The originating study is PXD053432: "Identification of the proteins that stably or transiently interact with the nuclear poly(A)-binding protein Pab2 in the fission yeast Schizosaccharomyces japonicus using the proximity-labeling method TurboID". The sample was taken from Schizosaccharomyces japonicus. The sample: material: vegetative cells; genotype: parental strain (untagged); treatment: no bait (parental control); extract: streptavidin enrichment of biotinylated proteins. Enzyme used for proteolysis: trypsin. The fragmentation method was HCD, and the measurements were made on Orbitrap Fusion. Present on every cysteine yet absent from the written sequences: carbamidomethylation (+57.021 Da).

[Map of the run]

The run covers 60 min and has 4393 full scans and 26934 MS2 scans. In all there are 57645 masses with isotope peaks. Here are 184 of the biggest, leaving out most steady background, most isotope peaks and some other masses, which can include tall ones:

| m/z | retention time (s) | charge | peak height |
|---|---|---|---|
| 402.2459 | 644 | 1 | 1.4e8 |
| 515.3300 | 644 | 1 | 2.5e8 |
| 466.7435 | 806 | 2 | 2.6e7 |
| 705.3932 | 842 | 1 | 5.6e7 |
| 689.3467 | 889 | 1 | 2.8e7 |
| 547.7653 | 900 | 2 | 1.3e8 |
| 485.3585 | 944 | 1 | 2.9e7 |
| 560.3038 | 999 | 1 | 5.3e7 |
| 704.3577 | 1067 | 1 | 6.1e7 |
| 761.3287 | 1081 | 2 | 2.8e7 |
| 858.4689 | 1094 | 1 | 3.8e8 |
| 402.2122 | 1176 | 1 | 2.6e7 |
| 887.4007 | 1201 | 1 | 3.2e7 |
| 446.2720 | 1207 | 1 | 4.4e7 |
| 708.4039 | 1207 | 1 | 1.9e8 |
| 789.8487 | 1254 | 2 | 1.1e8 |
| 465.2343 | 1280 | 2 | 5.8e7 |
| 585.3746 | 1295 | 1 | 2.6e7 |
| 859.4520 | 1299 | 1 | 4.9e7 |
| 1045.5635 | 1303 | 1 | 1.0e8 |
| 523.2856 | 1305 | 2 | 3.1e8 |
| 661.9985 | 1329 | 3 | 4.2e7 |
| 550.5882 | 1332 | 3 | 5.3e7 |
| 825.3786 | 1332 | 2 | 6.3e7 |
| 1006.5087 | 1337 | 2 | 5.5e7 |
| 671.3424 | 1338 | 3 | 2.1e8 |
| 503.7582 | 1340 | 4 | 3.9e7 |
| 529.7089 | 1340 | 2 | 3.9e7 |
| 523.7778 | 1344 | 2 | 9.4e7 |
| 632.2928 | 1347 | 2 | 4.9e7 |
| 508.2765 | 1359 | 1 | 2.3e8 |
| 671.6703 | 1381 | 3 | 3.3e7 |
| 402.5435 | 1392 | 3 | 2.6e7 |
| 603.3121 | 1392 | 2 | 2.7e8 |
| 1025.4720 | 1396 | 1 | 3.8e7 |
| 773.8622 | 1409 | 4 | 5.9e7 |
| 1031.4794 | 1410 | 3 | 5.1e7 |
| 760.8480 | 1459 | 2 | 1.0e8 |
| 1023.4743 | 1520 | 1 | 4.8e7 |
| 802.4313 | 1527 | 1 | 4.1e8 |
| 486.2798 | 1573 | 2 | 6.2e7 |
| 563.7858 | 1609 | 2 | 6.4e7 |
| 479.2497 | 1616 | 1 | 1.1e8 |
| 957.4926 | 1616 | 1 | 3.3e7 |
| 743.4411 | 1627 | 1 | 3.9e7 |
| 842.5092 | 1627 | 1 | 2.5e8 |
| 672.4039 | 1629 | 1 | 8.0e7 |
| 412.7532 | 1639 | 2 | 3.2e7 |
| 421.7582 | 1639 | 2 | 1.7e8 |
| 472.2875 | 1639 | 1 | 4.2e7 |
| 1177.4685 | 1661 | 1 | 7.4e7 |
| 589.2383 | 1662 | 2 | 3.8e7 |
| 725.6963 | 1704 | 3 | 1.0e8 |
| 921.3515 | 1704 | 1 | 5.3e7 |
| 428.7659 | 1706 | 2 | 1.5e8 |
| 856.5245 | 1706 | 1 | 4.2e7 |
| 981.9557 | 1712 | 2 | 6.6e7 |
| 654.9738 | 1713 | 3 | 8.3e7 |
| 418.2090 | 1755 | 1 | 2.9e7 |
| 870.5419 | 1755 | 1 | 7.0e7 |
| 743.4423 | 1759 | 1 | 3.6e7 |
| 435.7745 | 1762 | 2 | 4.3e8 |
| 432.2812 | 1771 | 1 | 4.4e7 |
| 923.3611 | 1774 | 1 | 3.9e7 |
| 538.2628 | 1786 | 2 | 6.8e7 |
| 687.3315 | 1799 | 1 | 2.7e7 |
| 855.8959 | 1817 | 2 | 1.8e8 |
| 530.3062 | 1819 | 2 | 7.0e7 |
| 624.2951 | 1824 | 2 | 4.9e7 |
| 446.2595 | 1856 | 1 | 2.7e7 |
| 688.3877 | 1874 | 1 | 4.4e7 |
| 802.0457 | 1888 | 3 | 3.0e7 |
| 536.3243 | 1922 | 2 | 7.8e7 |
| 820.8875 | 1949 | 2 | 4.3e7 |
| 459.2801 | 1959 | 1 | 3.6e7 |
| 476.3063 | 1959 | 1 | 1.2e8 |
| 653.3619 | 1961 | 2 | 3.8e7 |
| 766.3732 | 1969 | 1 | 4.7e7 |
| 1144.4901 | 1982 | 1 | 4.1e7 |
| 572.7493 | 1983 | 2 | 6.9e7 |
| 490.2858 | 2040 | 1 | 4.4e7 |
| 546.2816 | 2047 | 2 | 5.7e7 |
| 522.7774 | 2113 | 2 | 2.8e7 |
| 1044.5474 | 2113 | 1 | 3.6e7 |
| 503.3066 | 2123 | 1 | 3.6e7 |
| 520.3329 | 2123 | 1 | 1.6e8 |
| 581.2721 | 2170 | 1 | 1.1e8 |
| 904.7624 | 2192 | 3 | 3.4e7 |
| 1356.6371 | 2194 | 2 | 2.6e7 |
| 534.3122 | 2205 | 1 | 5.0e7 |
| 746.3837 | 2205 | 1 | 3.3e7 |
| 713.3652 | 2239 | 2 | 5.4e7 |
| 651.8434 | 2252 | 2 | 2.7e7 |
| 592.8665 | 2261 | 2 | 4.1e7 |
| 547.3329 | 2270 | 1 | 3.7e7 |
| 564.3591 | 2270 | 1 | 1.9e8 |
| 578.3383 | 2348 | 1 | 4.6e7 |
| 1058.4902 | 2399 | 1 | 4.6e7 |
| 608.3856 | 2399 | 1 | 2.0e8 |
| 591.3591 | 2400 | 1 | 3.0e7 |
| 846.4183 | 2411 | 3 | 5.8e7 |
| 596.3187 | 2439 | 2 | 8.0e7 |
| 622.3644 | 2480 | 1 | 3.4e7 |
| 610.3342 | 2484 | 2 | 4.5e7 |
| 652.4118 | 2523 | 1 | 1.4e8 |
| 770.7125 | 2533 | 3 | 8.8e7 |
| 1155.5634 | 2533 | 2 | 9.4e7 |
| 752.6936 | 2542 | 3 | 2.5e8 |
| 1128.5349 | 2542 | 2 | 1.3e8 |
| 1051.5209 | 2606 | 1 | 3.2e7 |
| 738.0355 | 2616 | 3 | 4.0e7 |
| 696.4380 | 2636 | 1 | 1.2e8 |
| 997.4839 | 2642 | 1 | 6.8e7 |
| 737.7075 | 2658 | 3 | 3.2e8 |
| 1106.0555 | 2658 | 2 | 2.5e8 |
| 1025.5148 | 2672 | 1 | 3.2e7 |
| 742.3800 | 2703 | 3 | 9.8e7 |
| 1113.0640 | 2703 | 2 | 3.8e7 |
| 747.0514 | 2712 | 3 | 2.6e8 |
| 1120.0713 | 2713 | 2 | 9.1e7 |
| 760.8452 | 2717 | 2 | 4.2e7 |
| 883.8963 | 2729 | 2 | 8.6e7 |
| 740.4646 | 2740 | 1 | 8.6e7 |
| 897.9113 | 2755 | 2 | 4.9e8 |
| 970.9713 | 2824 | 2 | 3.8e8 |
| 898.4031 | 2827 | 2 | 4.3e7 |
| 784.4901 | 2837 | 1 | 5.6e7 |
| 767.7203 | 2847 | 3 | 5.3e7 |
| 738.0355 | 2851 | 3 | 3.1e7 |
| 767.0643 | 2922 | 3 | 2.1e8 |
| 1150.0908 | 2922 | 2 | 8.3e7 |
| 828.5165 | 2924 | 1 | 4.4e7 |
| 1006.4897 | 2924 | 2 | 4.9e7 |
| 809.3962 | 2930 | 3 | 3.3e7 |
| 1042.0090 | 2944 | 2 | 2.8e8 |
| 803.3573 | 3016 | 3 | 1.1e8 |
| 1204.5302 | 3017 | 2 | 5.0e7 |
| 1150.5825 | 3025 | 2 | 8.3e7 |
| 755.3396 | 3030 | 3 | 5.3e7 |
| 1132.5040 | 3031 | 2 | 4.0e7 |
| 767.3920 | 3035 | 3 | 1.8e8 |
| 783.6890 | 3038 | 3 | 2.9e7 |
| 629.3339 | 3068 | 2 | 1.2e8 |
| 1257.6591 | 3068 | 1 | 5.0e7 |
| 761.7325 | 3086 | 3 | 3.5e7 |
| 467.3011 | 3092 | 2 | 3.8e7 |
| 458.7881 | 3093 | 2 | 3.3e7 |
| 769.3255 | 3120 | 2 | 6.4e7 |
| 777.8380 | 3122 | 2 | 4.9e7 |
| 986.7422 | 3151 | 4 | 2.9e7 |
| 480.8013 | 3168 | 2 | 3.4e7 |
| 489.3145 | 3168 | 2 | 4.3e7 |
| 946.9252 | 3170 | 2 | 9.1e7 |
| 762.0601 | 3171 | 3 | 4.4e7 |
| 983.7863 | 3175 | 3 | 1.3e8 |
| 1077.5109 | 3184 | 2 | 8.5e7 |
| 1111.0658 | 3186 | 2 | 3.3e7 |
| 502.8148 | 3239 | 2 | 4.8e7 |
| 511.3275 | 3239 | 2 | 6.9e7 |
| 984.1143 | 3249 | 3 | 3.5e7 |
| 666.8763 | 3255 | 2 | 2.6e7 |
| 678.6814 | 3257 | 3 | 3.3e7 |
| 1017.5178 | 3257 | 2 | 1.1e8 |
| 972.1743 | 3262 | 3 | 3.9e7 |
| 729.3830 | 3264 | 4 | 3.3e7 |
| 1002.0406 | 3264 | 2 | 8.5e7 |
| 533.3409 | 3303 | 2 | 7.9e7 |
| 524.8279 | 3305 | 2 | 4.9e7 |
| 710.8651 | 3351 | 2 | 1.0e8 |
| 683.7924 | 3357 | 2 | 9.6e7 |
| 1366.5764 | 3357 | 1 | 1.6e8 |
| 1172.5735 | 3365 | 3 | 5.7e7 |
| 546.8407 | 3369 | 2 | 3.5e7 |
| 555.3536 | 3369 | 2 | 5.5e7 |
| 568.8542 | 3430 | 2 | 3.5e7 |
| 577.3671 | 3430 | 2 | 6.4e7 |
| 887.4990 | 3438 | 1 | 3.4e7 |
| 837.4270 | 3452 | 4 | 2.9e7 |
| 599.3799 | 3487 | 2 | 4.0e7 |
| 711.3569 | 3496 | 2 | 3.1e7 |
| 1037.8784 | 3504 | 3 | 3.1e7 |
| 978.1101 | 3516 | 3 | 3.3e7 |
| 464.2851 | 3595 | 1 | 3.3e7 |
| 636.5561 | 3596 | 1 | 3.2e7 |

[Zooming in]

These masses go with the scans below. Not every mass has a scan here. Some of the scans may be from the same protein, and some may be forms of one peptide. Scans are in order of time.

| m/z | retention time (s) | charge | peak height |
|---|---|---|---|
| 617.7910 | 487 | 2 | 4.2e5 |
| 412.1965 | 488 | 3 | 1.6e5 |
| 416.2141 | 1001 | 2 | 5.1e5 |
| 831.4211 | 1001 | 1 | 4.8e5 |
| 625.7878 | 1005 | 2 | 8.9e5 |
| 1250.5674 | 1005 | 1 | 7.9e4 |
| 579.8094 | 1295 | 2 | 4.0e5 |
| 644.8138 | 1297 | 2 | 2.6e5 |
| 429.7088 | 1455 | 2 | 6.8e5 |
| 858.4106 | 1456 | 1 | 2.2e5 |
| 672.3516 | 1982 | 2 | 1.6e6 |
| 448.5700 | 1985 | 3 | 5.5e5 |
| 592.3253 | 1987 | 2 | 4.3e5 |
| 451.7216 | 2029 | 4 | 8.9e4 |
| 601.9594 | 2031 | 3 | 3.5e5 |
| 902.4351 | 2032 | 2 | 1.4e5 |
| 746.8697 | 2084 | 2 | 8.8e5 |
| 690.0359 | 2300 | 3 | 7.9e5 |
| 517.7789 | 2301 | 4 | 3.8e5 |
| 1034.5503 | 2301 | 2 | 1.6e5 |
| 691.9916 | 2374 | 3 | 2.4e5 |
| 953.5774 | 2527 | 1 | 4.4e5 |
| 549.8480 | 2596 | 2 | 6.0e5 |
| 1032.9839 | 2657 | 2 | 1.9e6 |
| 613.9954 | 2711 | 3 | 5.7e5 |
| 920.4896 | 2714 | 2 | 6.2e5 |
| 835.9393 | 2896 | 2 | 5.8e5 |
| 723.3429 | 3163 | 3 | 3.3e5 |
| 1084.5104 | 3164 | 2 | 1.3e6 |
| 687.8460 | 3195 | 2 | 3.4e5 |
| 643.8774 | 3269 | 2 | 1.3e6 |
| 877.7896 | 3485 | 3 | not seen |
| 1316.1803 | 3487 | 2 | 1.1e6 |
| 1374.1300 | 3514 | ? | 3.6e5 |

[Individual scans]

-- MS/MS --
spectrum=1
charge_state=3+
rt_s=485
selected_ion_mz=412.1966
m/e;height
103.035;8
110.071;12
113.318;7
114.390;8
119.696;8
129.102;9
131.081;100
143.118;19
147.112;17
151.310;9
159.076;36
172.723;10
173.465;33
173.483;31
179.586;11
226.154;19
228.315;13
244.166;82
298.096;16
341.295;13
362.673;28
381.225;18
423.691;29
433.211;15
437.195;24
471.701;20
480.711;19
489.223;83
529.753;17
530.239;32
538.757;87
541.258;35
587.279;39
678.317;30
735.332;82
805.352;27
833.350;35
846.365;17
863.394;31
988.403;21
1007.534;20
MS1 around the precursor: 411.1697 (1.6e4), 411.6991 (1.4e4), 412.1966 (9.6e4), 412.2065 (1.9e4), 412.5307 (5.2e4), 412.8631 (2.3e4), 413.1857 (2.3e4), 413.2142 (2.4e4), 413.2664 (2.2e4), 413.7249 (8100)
Peak labels:
imm H	110.071
y1-H2O+	129.102
a2+	131.081
y1+	147.112
b2+	159.076
y2-H2O+	226.154
y2+	244.166
int(HC)	298.096
y3+	381.225
y7-NH3++	423.691
y8-NH3++	480.711
y8++	489.223
y9-NH3++	530.239
y9++	538.757
y4+	541.258
y5+	678.317
y6+	735.332
y7-NH3+	846.365
y7+	863.394
Candidates, best first:
1. SAVNQGHCHPK - 99%
From: Ornithine aminotransferase (car2, B6JVS7)

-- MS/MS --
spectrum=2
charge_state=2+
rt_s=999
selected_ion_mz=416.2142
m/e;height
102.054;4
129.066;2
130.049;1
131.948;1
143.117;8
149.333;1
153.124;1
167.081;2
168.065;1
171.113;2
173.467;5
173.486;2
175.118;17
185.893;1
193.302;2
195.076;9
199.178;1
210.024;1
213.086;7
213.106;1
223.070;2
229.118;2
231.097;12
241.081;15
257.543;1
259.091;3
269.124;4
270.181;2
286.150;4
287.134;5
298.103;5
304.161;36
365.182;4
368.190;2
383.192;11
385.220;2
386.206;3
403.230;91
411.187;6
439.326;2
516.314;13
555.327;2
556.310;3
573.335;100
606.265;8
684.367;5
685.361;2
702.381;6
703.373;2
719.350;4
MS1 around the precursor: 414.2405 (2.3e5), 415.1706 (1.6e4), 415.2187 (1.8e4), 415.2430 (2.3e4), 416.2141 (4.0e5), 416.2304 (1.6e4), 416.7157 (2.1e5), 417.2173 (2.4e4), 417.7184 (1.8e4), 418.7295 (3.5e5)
Peak labels:
a1+	102.054
int(GL-CO)	143.117
int(GL)	171.113
y1+	175.118
int(VE)	229.118
a2+	231.097
b2-H2O+	241.081
b2+	259.091
int(GLV)	270.181
y2-H2O+	286.150
y2-NH3+	287.134
b3-H2O+	298.103
y2+	304.161
y3-H2O+	385.220
y3-NH3+	386.206
y3+	403.230
b4-H2O+	411.187
y4+	516.314
y5-H2O+	555.327
y5-NH3+	556.310
y5+	573.335
y6-H2O+	684.367
y6+	702.381
Candidates, best first:
1. EEGLVER - 99%
From: Ornithine aminotransferase (car2, B6JVS7)

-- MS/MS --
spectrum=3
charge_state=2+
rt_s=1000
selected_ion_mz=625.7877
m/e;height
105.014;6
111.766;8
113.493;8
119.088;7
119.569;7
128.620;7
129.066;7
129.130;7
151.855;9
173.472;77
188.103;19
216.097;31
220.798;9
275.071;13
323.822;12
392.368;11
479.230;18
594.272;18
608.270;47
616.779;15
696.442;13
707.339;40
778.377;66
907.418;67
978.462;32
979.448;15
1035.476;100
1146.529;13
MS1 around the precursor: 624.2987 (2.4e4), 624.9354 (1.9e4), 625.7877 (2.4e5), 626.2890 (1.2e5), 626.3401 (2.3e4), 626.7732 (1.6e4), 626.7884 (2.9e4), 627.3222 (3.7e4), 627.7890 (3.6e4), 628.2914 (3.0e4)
Peak labels:
int(GA)	129.066
a2+	188.103
b2+	216.097
y4+	479.230
y5+	608.270
precursor-H2O++	616.779
y6+	707.339
y7+	778.377
y8+	907.418
y9+	978.462
y10+	1035.476
Candidates, best first:
1. NTGAEAVETACK - 99%
From: Ornithine aminotransferase (car2, B6JVS7)

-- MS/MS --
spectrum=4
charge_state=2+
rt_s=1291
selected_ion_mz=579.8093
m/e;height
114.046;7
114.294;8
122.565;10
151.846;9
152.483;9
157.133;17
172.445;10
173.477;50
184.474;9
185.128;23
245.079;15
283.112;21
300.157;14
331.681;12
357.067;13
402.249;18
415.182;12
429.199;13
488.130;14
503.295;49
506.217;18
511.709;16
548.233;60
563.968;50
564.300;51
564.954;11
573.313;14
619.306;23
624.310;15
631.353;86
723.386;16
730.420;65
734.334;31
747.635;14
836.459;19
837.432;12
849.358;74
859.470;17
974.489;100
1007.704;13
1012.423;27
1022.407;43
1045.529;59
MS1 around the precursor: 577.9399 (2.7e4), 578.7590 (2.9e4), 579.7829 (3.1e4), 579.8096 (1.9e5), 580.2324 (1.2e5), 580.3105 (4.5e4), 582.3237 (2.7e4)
Peak labels:
a2+	157.133
b2+	185.128
b3+	300.157
y4+	402.249
int(ADEV)	415.182
b4+	429.199
y5+	503.295
y6+	631.353
y7+	730.420
y8+	859.470
y9+	974.489
y10+	1045.529
Candidates, best first:
1. IADEVQTGVAR - 99%
From: Ornithine aminotransferase (car2, B6JVS7)

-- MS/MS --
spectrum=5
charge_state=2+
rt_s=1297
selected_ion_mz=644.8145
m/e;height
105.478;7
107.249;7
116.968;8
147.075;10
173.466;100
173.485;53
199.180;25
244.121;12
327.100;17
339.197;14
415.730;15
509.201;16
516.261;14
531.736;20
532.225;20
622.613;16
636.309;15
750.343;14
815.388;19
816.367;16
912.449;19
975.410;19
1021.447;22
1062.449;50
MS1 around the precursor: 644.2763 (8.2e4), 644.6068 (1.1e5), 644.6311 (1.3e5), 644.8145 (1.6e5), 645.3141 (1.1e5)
Peak labels:
a2+	199.180
y4+	516.261
y9++	531.736
precursor-NH3++	636.309
y7+	815.388
y8+	975.410
y9+	1062.449
Candidates, best first:
1. ILSCANNFHGR - 90%
From: Ornithine aminotransferase (car2, B6JVS7)

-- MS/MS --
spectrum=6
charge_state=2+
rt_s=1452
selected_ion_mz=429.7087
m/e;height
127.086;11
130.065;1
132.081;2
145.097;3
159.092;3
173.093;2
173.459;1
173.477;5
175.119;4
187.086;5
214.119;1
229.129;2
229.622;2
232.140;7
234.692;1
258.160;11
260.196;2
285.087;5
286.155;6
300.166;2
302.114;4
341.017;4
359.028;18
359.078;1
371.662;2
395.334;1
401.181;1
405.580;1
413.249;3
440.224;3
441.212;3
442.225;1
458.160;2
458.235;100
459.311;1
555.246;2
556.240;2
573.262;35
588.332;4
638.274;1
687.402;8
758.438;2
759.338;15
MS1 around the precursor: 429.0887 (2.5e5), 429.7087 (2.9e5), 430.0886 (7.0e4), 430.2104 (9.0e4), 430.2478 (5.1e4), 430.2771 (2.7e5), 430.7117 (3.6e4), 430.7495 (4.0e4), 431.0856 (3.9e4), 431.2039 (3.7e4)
Peak labels:
imm W	159.092
y1+	175.119
y4++	229.622
y2+	232.140
a2+	258.160
b2+	286.155
int(WD)	302.114
y6-NH3++	371.662
b3+	401.181
y4-H2O+	440.224
y4-NH3+	441.212
y4+	458.235
y5-H2O+	555.246
y5-NH3+	556.240
y5+	573.262
y6+	759.338
Candidates, best first:
1. VWDPEGR - 99%
From: Ornithine aminotransferase (car2, B6JVS7)

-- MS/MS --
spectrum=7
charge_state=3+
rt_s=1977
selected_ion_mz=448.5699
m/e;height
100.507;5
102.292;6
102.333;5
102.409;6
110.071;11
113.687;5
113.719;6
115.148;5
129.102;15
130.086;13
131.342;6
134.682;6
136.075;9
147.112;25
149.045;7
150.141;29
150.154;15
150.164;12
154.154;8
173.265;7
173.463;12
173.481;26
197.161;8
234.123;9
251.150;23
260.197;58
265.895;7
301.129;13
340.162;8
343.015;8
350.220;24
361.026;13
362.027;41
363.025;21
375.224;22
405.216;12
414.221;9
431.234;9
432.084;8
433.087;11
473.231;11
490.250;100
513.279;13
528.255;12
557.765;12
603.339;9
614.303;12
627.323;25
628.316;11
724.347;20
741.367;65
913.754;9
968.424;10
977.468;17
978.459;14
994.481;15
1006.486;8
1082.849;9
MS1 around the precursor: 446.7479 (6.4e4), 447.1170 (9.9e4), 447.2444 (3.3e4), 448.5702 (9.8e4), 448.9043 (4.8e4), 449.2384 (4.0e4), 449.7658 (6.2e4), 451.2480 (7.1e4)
Peak labels:
imm H	110.071
y1-H2O+	129.102
y1-NH3+	130.086
imm Y	136.075
y1+	147.112
int(LH)	251.150
y2+	260.197
int(HY)	301.129
b3+	350.220
y3+	375.224
y4+	490.250
b4+	513.279
int(LHYN)	528.255
y9-NH3++	557.765
y5+	603.339
y10-NH3++	614.303
b5+	627.323
b6-NH3+	724.347
b6+	741.367
y8+	994.481
Candidates, best first:
1. VLHYNNLDDLK - 99%
From: Ornithine aminotransferase (car2, B6JVS7)

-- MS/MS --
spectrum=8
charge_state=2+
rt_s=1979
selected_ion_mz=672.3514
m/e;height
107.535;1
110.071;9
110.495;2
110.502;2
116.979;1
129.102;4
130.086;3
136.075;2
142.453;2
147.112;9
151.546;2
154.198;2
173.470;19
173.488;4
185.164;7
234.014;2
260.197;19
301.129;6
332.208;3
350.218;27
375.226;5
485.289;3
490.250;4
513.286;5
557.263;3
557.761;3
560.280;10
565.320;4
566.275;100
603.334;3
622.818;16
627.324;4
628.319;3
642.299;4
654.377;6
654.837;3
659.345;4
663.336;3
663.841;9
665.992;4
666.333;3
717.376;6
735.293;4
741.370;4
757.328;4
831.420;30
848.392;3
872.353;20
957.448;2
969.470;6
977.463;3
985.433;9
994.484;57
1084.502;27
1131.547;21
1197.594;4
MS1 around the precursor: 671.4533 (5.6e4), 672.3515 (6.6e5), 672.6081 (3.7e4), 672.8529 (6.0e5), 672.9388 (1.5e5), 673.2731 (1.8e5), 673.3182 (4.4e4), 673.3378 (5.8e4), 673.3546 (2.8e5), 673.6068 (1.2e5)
Same neutral mass as scan 7, in a different charge state and at about the same time. Recurring here: scan 7's b5+, b6+, y1+, y2+, y3+, y4+, y5+ and y8+.
Peak labels:
imm H	110.071
y1-H2O+	129.102
y1-NH3+	130.086
imm Y	136.075
y1+	147.112
a2+	185.164
y2+	260.197
int(HY)	301.129
b3-H2O+	332.208
b3+	350.218
y3+	375.226
a4+	485.289
y4+	490.250
b4+	513.286
y9-H2O++	557.263
y9-NH3++	557.761
y9++	566.275
y5+	603.334
y10++	622.818
b5+	627.324
precursor-H2O++	663.336
precursor-NH3++	663.841
y6+	717.376
b6+	741.370
y7+	831.420
b8+	969.470
y8-NH3+	977.463
y8+	994.484
b9+	1084.502
y9+	1131.547
b10+	1197.594
Candidates, best first:
1. VLHYNNLDDLK - 99%
From: Ornithine aminotransferase (car2, B6JVS7)

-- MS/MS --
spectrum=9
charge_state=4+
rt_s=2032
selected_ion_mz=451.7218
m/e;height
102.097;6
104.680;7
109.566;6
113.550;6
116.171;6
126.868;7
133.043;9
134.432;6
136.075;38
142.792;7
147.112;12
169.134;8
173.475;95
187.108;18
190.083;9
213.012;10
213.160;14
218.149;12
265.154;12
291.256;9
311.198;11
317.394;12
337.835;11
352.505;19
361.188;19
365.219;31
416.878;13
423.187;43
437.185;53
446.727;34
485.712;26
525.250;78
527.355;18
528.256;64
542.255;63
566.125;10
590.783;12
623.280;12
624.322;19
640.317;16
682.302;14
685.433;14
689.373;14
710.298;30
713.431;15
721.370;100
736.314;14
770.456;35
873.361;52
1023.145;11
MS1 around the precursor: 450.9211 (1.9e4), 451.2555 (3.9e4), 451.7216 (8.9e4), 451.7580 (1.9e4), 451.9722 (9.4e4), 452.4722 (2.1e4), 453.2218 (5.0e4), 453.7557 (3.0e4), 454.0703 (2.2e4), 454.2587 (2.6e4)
Peak labels:
imm C(cam)	133.043
imm Y	136.075
y1+	147.112
y2+	218.149
y6++	361.188
y3+	365.219
b7++	437.185
b8++	485.712
y4+	525.250
b9++	542.255
b10++	590.783
y5+	624.322
b11++	640.317
y6+	721.370
b6+	736.314
b7+	873.361
Candidates, best first:
1. YSAHNYHPLPVCFAK - 99%
From: Ornithine aminotransferase (car2, B6JVS7)

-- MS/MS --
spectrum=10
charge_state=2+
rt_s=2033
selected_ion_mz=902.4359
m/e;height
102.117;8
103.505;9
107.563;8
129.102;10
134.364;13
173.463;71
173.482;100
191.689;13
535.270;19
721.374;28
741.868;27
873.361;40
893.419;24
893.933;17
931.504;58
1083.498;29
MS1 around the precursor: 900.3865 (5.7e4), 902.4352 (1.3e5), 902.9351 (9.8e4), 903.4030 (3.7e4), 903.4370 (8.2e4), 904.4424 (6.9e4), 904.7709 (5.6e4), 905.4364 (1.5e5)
Peak labels:
y1-H2O+	129.102
y6+	721.374
y12++	741.868
b7+	873.361
precursor-H2O++	893.419
y8+	931.504
b9+	1083.498
Candidates, best first:
1. YSAHNYHPLPVCFAK - 60%
From: Ornithine aminotransferase (car2, B6JVS7), if the peptide is right

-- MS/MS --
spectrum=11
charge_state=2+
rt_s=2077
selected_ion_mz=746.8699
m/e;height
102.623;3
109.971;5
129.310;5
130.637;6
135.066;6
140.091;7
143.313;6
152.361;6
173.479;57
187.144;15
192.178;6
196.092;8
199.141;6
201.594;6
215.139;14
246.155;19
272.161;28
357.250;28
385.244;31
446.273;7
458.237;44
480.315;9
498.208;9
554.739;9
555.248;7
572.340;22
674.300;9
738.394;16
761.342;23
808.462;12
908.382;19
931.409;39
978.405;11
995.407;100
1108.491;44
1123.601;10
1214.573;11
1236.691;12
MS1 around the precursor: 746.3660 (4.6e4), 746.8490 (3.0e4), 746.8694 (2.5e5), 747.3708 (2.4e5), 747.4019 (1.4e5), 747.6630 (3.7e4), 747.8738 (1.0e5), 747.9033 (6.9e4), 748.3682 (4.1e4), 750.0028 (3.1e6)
Peak labels:
a2+	187.144
b2+	215.139
y2+	246.155
b3+	272.161
a4+	357.250
b4+	385.244
y4+	458.237
b5-H2O+	480.315
y9++	498.208
y5-H2O+	555.248
y6+	674.300
y7+	761.342
y8+	908.382
y9-CH4SO+	931.409
y9+	995.407
y10+	1108.491
Candidates, best first:
1. TLGIISM[+15.9949]STDPDAR - 99%
From: Ornithine aminotransferase (car2, B6JVS7)

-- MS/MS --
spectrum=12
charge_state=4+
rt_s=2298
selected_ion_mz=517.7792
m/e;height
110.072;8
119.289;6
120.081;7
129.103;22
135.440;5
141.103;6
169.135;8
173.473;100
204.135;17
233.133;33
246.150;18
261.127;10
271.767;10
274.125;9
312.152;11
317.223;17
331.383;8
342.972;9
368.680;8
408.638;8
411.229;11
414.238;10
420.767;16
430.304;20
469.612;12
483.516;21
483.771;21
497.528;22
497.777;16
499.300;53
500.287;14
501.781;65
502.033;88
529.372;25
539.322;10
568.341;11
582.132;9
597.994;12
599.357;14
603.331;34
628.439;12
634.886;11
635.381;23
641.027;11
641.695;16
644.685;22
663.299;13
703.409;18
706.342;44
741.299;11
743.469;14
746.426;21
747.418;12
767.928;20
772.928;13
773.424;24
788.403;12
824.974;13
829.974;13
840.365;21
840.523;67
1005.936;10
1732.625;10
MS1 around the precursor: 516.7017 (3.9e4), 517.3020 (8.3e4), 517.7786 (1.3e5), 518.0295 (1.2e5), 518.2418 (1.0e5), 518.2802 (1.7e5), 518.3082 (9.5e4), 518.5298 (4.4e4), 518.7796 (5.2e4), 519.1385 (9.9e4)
Peak labels:
imm H	110.072
y1-H2O+	129.103
y2+	204.135
a2+	233.133
b2+	261.127
y3+	317.223
y8++	420.767
y4+	430.304
precursor-CH4SO++++	501.781
precursor-CH4SO++++ 13C	502.033
y5+	529.372
y16+++	603.331
y6+	628.439
y12++	634.886
y17+++	641.027
y13++	703.409
y7+	743.469
y14++	767.928
y8+	840.523
Candidates, best first:
1. M[+15.9949]LCIEHSNVKPDVVILGK - 99%
From: Ornithine aminotransferase (car2, B6JVS7)

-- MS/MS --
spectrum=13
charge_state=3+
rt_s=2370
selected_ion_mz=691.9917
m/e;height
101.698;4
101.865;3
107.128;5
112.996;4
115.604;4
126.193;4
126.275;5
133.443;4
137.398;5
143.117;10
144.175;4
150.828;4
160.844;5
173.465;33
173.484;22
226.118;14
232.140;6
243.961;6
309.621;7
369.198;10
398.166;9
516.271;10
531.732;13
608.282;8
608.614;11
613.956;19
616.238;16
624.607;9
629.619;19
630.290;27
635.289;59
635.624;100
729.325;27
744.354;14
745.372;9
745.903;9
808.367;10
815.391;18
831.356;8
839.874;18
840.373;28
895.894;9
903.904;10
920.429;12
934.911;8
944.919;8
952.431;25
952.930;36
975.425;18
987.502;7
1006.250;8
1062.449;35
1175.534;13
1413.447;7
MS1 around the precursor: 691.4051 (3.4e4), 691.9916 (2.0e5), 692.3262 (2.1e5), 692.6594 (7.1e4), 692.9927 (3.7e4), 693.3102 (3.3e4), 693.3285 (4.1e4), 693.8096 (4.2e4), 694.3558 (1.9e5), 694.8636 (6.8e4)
Against scan 5, the neutral mass is about 785.34 Da heavier. Shared peaks include scan 5's y4+, y7+, y8+, y9+ and y9++.
Peak labels:
a2+	143.117
y2+	232.140
y3+	369.198
int(PQGD)	398.166
y4+	516.271
y9++	531.732
int(PQGDAM[+15.9949])	616.238
y17+++	635.289
y17+++ 13C	635.624
y6+	744.354
y7+	815.391
y15-NH3++	831.356
y15++	839.874
y15++ 13C	840.373
y16++	903.904
y17-CH4SO++	920.429
y17++	952.431
y17++ 13C	952.930
y8+	975.425
y9+	1062.449
y10+	1175.534
Candidates, best first:
1. GIPQGDAM[+15.9949]ILSCANNFHGR - 99%
From: Ornithine aminotransferase (car2, B6JVS7)

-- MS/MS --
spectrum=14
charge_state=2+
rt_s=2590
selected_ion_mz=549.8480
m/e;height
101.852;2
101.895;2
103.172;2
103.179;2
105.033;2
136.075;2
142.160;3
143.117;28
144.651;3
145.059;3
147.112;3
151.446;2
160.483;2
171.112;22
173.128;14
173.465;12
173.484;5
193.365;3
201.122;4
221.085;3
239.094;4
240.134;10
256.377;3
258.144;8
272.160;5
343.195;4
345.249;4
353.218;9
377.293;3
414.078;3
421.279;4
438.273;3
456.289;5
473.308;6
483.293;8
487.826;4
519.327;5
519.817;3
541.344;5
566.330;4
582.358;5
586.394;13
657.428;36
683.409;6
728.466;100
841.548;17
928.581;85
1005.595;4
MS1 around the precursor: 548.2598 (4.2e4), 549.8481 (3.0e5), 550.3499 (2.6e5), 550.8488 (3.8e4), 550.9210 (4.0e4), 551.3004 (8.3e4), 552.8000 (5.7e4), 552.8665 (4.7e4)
Peak labels:
a2+	143.117
y1+	147.112
b2+	171.112
int(SI-CO)	173.128
int(SI)	201.122
b3-H2O+	240.134
b3+	258.144
int(SIA)	272.160
int(SIAA)	343.195
y3+	345.249
b4-H2O+	353.218
y8++	421.279
y4+	473.308
y5+	586.394
y6+	657.428
y7+	728.466
y8+	841.548
y9+	928.581
Candidates, best first:
1. AVSIAALQVVK - 99%
From: Ornithine aminotransferase (car2, B6JVS7)

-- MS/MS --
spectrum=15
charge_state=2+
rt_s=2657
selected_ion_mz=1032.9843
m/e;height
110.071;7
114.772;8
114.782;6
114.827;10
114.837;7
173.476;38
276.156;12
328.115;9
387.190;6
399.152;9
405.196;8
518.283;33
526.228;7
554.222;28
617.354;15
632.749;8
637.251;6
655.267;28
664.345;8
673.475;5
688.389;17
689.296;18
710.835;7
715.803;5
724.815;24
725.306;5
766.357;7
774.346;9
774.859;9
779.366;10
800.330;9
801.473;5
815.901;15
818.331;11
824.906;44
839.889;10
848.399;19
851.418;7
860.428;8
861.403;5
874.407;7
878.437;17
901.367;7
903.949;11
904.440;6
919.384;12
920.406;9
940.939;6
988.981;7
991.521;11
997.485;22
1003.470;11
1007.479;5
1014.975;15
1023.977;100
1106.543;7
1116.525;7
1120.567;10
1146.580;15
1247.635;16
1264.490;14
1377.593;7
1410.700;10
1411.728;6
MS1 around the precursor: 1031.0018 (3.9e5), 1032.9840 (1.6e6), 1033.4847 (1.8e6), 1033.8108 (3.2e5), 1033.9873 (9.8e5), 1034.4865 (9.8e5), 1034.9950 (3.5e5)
Peak labels:
imm H	110.071
y2+	276.156
b3-H2O+	328.115
y3-H2O+	387.190
b4-H2O+	399.152
y3+	405.196
y4+	518.283
a5+	526.228
b5+	554.222
y5+	617.354
b11++	632.749
b6-H2O+	637.251
b6+	655.267
y6+	688.389
b12++	689.296
b13-H2O++	715.803
b13++	724.815
b14++	774.346
b7-H2O+	800.330
y7+	801.473
y14-H2O++	815.901
b7+	818.331
y14++	824.906
y15-H2O++	851.418
y15++	860.428
b8-H2O+	901.367
y16++	903.949
b8+	919.384
precursor-H2O++	1023.977
y10+	1146.580
y11+	1247.635
b11+	1264.490
b12+	1377.593
y12+	1410.700
Candidates, best first:
1. [+42.0106]-SESAHTYTSEEIAVLEEK - 99%
From: Ornithine aminotransferase (car2, B6JVS7)

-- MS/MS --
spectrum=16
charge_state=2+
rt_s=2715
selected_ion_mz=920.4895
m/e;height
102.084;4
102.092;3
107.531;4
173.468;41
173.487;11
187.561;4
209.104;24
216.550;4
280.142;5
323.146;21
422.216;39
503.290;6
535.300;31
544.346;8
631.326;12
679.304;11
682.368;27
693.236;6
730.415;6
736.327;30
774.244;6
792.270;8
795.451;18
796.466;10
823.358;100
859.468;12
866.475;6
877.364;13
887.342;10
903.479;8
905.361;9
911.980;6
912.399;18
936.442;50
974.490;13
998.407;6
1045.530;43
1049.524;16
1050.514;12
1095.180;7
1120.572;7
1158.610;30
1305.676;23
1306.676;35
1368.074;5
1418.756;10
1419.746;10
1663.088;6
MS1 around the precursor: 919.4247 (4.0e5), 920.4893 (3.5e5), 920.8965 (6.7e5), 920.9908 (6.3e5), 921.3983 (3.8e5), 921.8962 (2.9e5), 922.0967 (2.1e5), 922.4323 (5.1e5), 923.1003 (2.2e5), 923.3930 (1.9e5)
Relative to scan 4, the neutral mass is about 681.36 Da heavier. Recurring here: scan 4's y5+, y7+, y8+, y9+ and y10+. Shifted by that mass: scan 4's b2+ to 866.475 (b8+ here).
Peak labels:
b2+	209.104
b3+	323.146
b4+	422.216
y5+	503.290
b5+	535.300
b6+	682.368
y7+	730.415
b7+	795.451
y8+	859.468
b8+	866.475
precursor-NH3++	911.980
y9+	974.490
y10+	1045.530
y11+	1158.610
y12+	1305.676
y12+ 13C	1306.676
y13+	1418.756
Candidates, best first:
1. AHNVLFIADEVQTGVAR - 99%
From: Ornithine aminotransferase (car2, B6JVS7)

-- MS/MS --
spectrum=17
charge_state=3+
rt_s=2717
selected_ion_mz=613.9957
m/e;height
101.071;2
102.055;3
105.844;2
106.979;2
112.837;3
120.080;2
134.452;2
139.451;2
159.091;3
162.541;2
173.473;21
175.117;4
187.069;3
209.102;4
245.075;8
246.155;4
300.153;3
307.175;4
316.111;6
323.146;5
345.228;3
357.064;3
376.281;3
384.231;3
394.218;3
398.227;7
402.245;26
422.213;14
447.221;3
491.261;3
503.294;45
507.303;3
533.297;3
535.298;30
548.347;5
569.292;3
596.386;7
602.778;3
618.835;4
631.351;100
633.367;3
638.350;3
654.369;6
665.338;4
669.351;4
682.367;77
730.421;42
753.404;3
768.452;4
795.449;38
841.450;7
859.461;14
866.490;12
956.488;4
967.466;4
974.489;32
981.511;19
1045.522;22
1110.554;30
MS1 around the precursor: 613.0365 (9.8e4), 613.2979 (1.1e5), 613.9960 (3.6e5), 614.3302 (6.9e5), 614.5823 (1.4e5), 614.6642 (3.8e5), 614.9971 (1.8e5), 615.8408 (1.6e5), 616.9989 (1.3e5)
Same neutral mass as scan 16, in a different charge state and at about the same time. The peaks in common include scan 16's b6+, b7+, b8+, y5+, y7+, y8+, y9+ and y10+.
Peak labels:
imm Q	101.071
imm E	102.055
imm F	120.080
y1+	175.117
int(AD)	187.069
b2+	209.102
int(DE)	245.075
y2+	246.155
int(IAD)	300.153
y6-H2O++	307.175
int(ADE)	316.111
b3+	323.146
y3+	345.228
a4+	394.218
b7++	398.227
y4+	402.245
b4+	422.213
int(FIAD)	447.221
b9++	491.261
y5+	503.294
a5+	507.303
b5+	535.298
y6+	631.351
a6+	654.369
b6-NH3+	665.338
b12++	669.351
b6+	682.367
y7+	730.421
b7+	795.449
y8-H2O+	841.450
y8+	859.461
b8+	866.490
y9-H2O+	956.488
y9+	974.489
b9+	981.511
y10+	1045.522
b10+	1110.554
Candidates, best first:
1. AHNVLFIADEVQTGVAR - 99%
From: Ornithine aminotransferase (car2, B6JVS7)

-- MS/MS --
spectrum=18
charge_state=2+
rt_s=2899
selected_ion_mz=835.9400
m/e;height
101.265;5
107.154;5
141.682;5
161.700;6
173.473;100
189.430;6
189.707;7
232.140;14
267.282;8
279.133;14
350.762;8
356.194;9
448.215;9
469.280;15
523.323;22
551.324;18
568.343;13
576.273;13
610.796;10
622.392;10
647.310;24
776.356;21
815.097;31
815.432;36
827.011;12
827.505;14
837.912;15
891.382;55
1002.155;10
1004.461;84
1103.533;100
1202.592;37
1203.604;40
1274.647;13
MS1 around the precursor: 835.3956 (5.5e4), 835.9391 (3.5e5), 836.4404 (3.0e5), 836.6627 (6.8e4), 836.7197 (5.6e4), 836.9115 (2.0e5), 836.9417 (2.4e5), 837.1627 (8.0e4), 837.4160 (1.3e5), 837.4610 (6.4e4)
Peak labels:
y2+	232.140
y4+	448.215
b5+	469.280
b6-NH3+	551.324
b6+	568.343
y5+	576.273
y6+	647.310
y7+	776.356
y8+	891.382
y9+	1004.461
y10+	1103.533
y11+	1202.592
y11+ 13C	1203.604
Candidates, best first:
1. GLLNAVVIDEAQTN[+0.9840]GR - 98%
From: Ornithine aminotransferase (car2, B6JVS7)

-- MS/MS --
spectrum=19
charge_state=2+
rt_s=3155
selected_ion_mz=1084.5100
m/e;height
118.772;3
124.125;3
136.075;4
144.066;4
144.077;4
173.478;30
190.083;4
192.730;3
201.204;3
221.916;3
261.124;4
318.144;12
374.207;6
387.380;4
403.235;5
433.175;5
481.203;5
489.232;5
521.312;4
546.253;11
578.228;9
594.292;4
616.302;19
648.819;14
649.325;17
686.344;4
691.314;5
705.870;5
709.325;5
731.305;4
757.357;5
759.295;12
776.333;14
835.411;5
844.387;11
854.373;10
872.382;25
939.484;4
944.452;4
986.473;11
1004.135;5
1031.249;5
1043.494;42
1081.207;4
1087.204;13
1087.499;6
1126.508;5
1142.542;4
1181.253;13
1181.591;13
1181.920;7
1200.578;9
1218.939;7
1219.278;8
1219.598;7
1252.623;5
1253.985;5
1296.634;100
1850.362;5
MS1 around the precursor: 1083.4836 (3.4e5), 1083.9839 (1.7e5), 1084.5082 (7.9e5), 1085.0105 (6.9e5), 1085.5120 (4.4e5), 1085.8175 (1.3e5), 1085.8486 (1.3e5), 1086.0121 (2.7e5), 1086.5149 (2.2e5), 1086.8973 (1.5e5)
Peak labels:
imm Y	136.075
int(PY)	261.124
int(YGP)	318.144
int(PYL)	374.207
int(YYGP)	481.203
b5-H2O+	578.228
y5+	616.302
y12++	648.819
y12++ 13C	649.325
a6+	731.305
b6+	759.295
y6+	776.333
y15++	835.411
a7+	844.387
b7-H2O+	854.373
b7+	872.382
y8+	986.473
y9+	1043.494
y10+	1142.542
y12+	1296.634
Candidates, best first:
1. DYYGPYLPGVGPICPETNR - 90%
From: Ornithine aminotransferase (car2, B6JVS7)

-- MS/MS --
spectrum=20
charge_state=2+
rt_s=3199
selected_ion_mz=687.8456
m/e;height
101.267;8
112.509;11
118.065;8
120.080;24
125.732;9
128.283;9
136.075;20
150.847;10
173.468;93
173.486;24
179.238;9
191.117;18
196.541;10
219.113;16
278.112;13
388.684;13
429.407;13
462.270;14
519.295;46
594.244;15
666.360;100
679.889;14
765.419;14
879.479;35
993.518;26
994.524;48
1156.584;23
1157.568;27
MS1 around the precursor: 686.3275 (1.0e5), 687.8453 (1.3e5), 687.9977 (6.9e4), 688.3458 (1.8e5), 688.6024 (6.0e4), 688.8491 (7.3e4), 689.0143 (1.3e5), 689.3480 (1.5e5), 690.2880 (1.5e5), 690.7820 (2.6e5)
Peak labels:
imm F	120.080
imm Y	136.075
a2+	191.117
b2+	219.113
int(YN)	278.112
y4+	462.270
y5+	519.295
y6+	666.360
y7+	765.419
y8+	879.479
y9+	993.518
y10+	1156.584
Candidates, best first:
1. AFYNNVFGPFAK - 99%
From: Ornithine aminotransferase (car2, B6JVS7)

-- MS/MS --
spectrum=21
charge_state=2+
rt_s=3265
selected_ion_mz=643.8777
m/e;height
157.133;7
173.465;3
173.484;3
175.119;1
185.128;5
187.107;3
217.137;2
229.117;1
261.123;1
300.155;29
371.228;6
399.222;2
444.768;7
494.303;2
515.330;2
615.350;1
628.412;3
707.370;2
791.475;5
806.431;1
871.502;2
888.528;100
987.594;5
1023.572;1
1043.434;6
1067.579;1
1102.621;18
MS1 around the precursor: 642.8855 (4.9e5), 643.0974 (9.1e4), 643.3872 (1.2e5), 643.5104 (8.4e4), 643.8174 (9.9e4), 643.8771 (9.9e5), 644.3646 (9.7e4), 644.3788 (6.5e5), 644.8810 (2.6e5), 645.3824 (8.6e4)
Peak labels:
a2+	157.133
y1+	175.119
b2+	185.128
int(ID)	229.117
int(PY)	261.123
b3+	300.155
a4+	371.228
b4+	399.222
y7++	444.768
y8++	494.303
y4+	515.330
int(PYLQL)	615.350
y5+	628.412
y6+	791.475
y7-NH3+	871.502
y7+	888.528
y8+	987.594
y9+	1102.621
Candidates, best first:
1. AIDVPYLQLVR - 99%
From: Ornithine aminotransferase (car2, B6JVS7)

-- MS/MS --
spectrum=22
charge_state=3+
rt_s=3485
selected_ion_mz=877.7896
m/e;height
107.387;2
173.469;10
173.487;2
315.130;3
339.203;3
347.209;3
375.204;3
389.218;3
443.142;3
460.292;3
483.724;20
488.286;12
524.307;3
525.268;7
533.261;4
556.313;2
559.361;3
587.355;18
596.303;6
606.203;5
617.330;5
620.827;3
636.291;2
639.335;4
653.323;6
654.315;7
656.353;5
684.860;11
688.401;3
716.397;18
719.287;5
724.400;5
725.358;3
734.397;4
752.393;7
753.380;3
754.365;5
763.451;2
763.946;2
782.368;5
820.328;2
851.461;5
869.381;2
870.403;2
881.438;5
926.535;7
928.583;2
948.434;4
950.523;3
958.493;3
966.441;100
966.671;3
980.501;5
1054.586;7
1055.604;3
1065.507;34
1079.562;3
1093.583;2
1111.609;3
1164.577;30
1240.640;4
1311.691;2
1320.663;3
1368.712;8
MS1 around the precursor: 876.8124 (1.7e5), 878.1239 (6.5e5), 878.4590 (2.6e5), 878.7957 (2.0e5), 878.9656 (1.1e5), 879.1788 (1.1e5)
Peak labels:
int(QGE)	315.130
int(PIQ)	339.203
a4+	347.209
b4+	375.204
int(AGFL)	389.218
int(PDDD)	443.142
a5+	460.292
y8++	483.724
b5+	488.286
y4+	524.307
int(PIQGE)	525.268
y9++	533.261
a6+	559.361
b6+	587.355
int(PIQGEA)	596.303
int(PDDDY)	606.203
y5+	639.335
a7+	688.401
b7+	716.397
int(PDDDYL)	719.287
y6+	754.365
y7+	869.381
b9+	926.535
y8-H2O+	948.434
y18++	958.493
y8+	966.441
b10+	1054.586
y9+	1065.507
b11+	1111.609
y10+	1164.577
b13+	1311.691
y12+	1320.663
b14+	1368.712
Candidates, best first:
1. VAGFLVEPIQGEAGVVVPDDDYLTK - 99%
From: Ornithine aminotransferase (car2, B6JVS7)

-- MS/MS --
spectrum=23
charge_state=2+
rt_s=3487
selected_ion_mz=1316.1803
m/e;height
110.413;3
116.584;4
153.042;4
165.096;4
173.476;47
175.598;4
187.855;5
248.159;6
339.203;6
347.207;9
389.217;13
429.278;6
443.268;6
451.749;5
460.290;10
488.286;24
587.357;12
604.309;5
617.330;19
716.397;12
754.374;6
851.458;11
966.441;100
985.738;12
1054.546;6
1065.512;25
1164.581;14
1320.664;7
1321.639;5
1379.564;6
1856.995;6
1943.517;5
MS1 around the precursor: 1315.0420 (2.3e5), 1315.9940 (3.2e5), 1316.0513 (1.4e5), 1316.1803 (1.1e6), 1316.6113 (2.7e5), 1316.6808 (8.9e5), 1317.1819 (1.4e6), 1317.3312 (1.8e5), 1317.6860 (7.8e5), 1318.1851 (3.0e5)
Same neutral mass as scan 22, in a different charge state and at about the same time. The peaks in common include scan 22's b5+, b6+, b7+, y8+, y9+, y10+ and y12+.
Peak labels:
y2+	248.159
int(PIQ)	339.203
int(AGFL)	389.217
a5+	460.290
b5+	488.286
b6+	587.357
b7+	716.397
y8+	966.441
y9+	1065.512
y10+	1164.581
y12+	1320.664
Candidates, best first:
1. VAGFLVEPIQGEAGVVVPDDDYLTK - 90%
From: Ornithine aminotransferase (car2, B6JVS7)

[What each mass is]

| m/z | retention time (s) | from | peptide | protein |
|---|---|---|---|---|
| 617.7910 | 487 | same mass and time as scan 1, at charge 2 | SAVNQGHCHPK | car2 |
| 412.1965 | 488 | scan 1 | SAVNQGHCHPK | car2 |
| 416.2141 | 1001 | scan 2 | EEGLVER | car2 |
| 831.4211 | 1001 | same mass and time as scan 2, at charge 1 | EEGLVER | car2 |
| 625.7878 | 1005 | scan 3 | NTGAEAVETACK | car2 |
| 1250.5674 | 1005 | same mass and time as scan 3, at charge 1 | NTGAEAVETACK | car2 |
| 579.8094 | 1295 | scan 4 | IADEVQTGVAR | car2 |
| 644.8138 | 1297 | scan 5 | ILSCANNFHGR | car2 |
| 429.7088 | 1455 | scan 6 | VWDPEGR | car2 |
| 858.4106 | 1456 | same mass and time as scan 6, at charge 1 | VWDPEGR | car2 |
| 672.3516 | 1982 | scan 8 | VLHYNNLDDLK | car2 |
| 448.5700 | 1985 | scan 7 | VLHYNNLDDLK | car2 |
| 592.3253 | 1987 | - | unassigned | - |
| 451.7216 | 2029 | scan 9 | YSAHNYHPLPVCFAK | car2 |
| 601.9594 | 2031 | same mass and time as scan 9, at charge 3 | YSAHNYHPLPVCFAK | car2 |
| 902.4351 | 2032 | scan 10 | YSAHNYHPLPVCFAK (uncertain) | car2, if the peptide is right |
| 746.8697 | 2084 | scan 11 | TLGIISM[+15.9949]STDPDAR | car2 |
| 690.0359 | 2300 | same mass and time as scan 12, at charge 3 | M[+15.9949]LCIEHSNVKPDVVILGK | car2 |
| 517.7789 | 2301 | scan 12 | M[+15.9949]LCIEHSNVKPDVVILGK | car2 |
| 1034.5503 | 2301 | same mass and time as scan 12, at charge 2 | M[+15.9949]LCIEHSNVKPDVVILGK | car2 |
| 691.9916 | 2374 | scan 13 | GIPQGDAM[+15.9949]ILSCANNFHGR | car2 |
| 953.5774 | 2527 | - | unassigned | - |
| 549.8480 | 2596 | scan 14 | AVSIAALQVVK | car2 |
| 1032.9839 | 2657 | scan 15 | [+42.0106]-SESAHTYTSEEIAVLEEK | car2 |
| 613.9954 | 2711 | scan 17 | AHNVLFIADEVQTGVAR | car2 |
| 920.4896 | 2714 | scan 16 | AHNVLFIADEVQTGVAR | car2 |
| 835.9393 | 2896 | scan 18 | GLLNAVVIDEAQTN[+0.9840]GR | car2 |
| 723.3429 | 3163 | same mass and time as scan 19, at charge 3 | DYYGPYLPGVGPICPETNR | car2 |
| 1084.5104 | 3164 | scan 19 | DYYGPYLPGVGPICPETNR | car2 |
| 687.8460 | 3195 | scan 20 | AFYNNVFGPFAK | car2 |
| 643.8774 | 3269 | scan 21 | AIDVPYLQLVR | car2 |
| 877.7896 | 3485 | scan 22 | VAGFLVEPIQGEAGVVVPDDDYLTK | car2 |
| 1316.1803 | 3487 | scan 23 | VAGFLVEPIQGEAGVVVPDDDYLTK | car2 |
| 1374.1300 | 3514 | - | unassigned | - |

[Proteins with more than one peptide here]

- Scans 1, 2, 3, 4, 5, 6, 7, 8, 9, 11, 12, 13, 14, 15, 16, 17, 18, 19, 20, 21, 22 and 23: 19 peptides of Ornithine aminotransferase (car2, B6JVS7). These scans cover residues 2-34, 40-46, 56-66, 84-95, 110-121, 132-194, 204-228, 235-251, 255-272, 311-328, 342-352 and 355-370 of its 435 residues. Scan 10 may belong here too.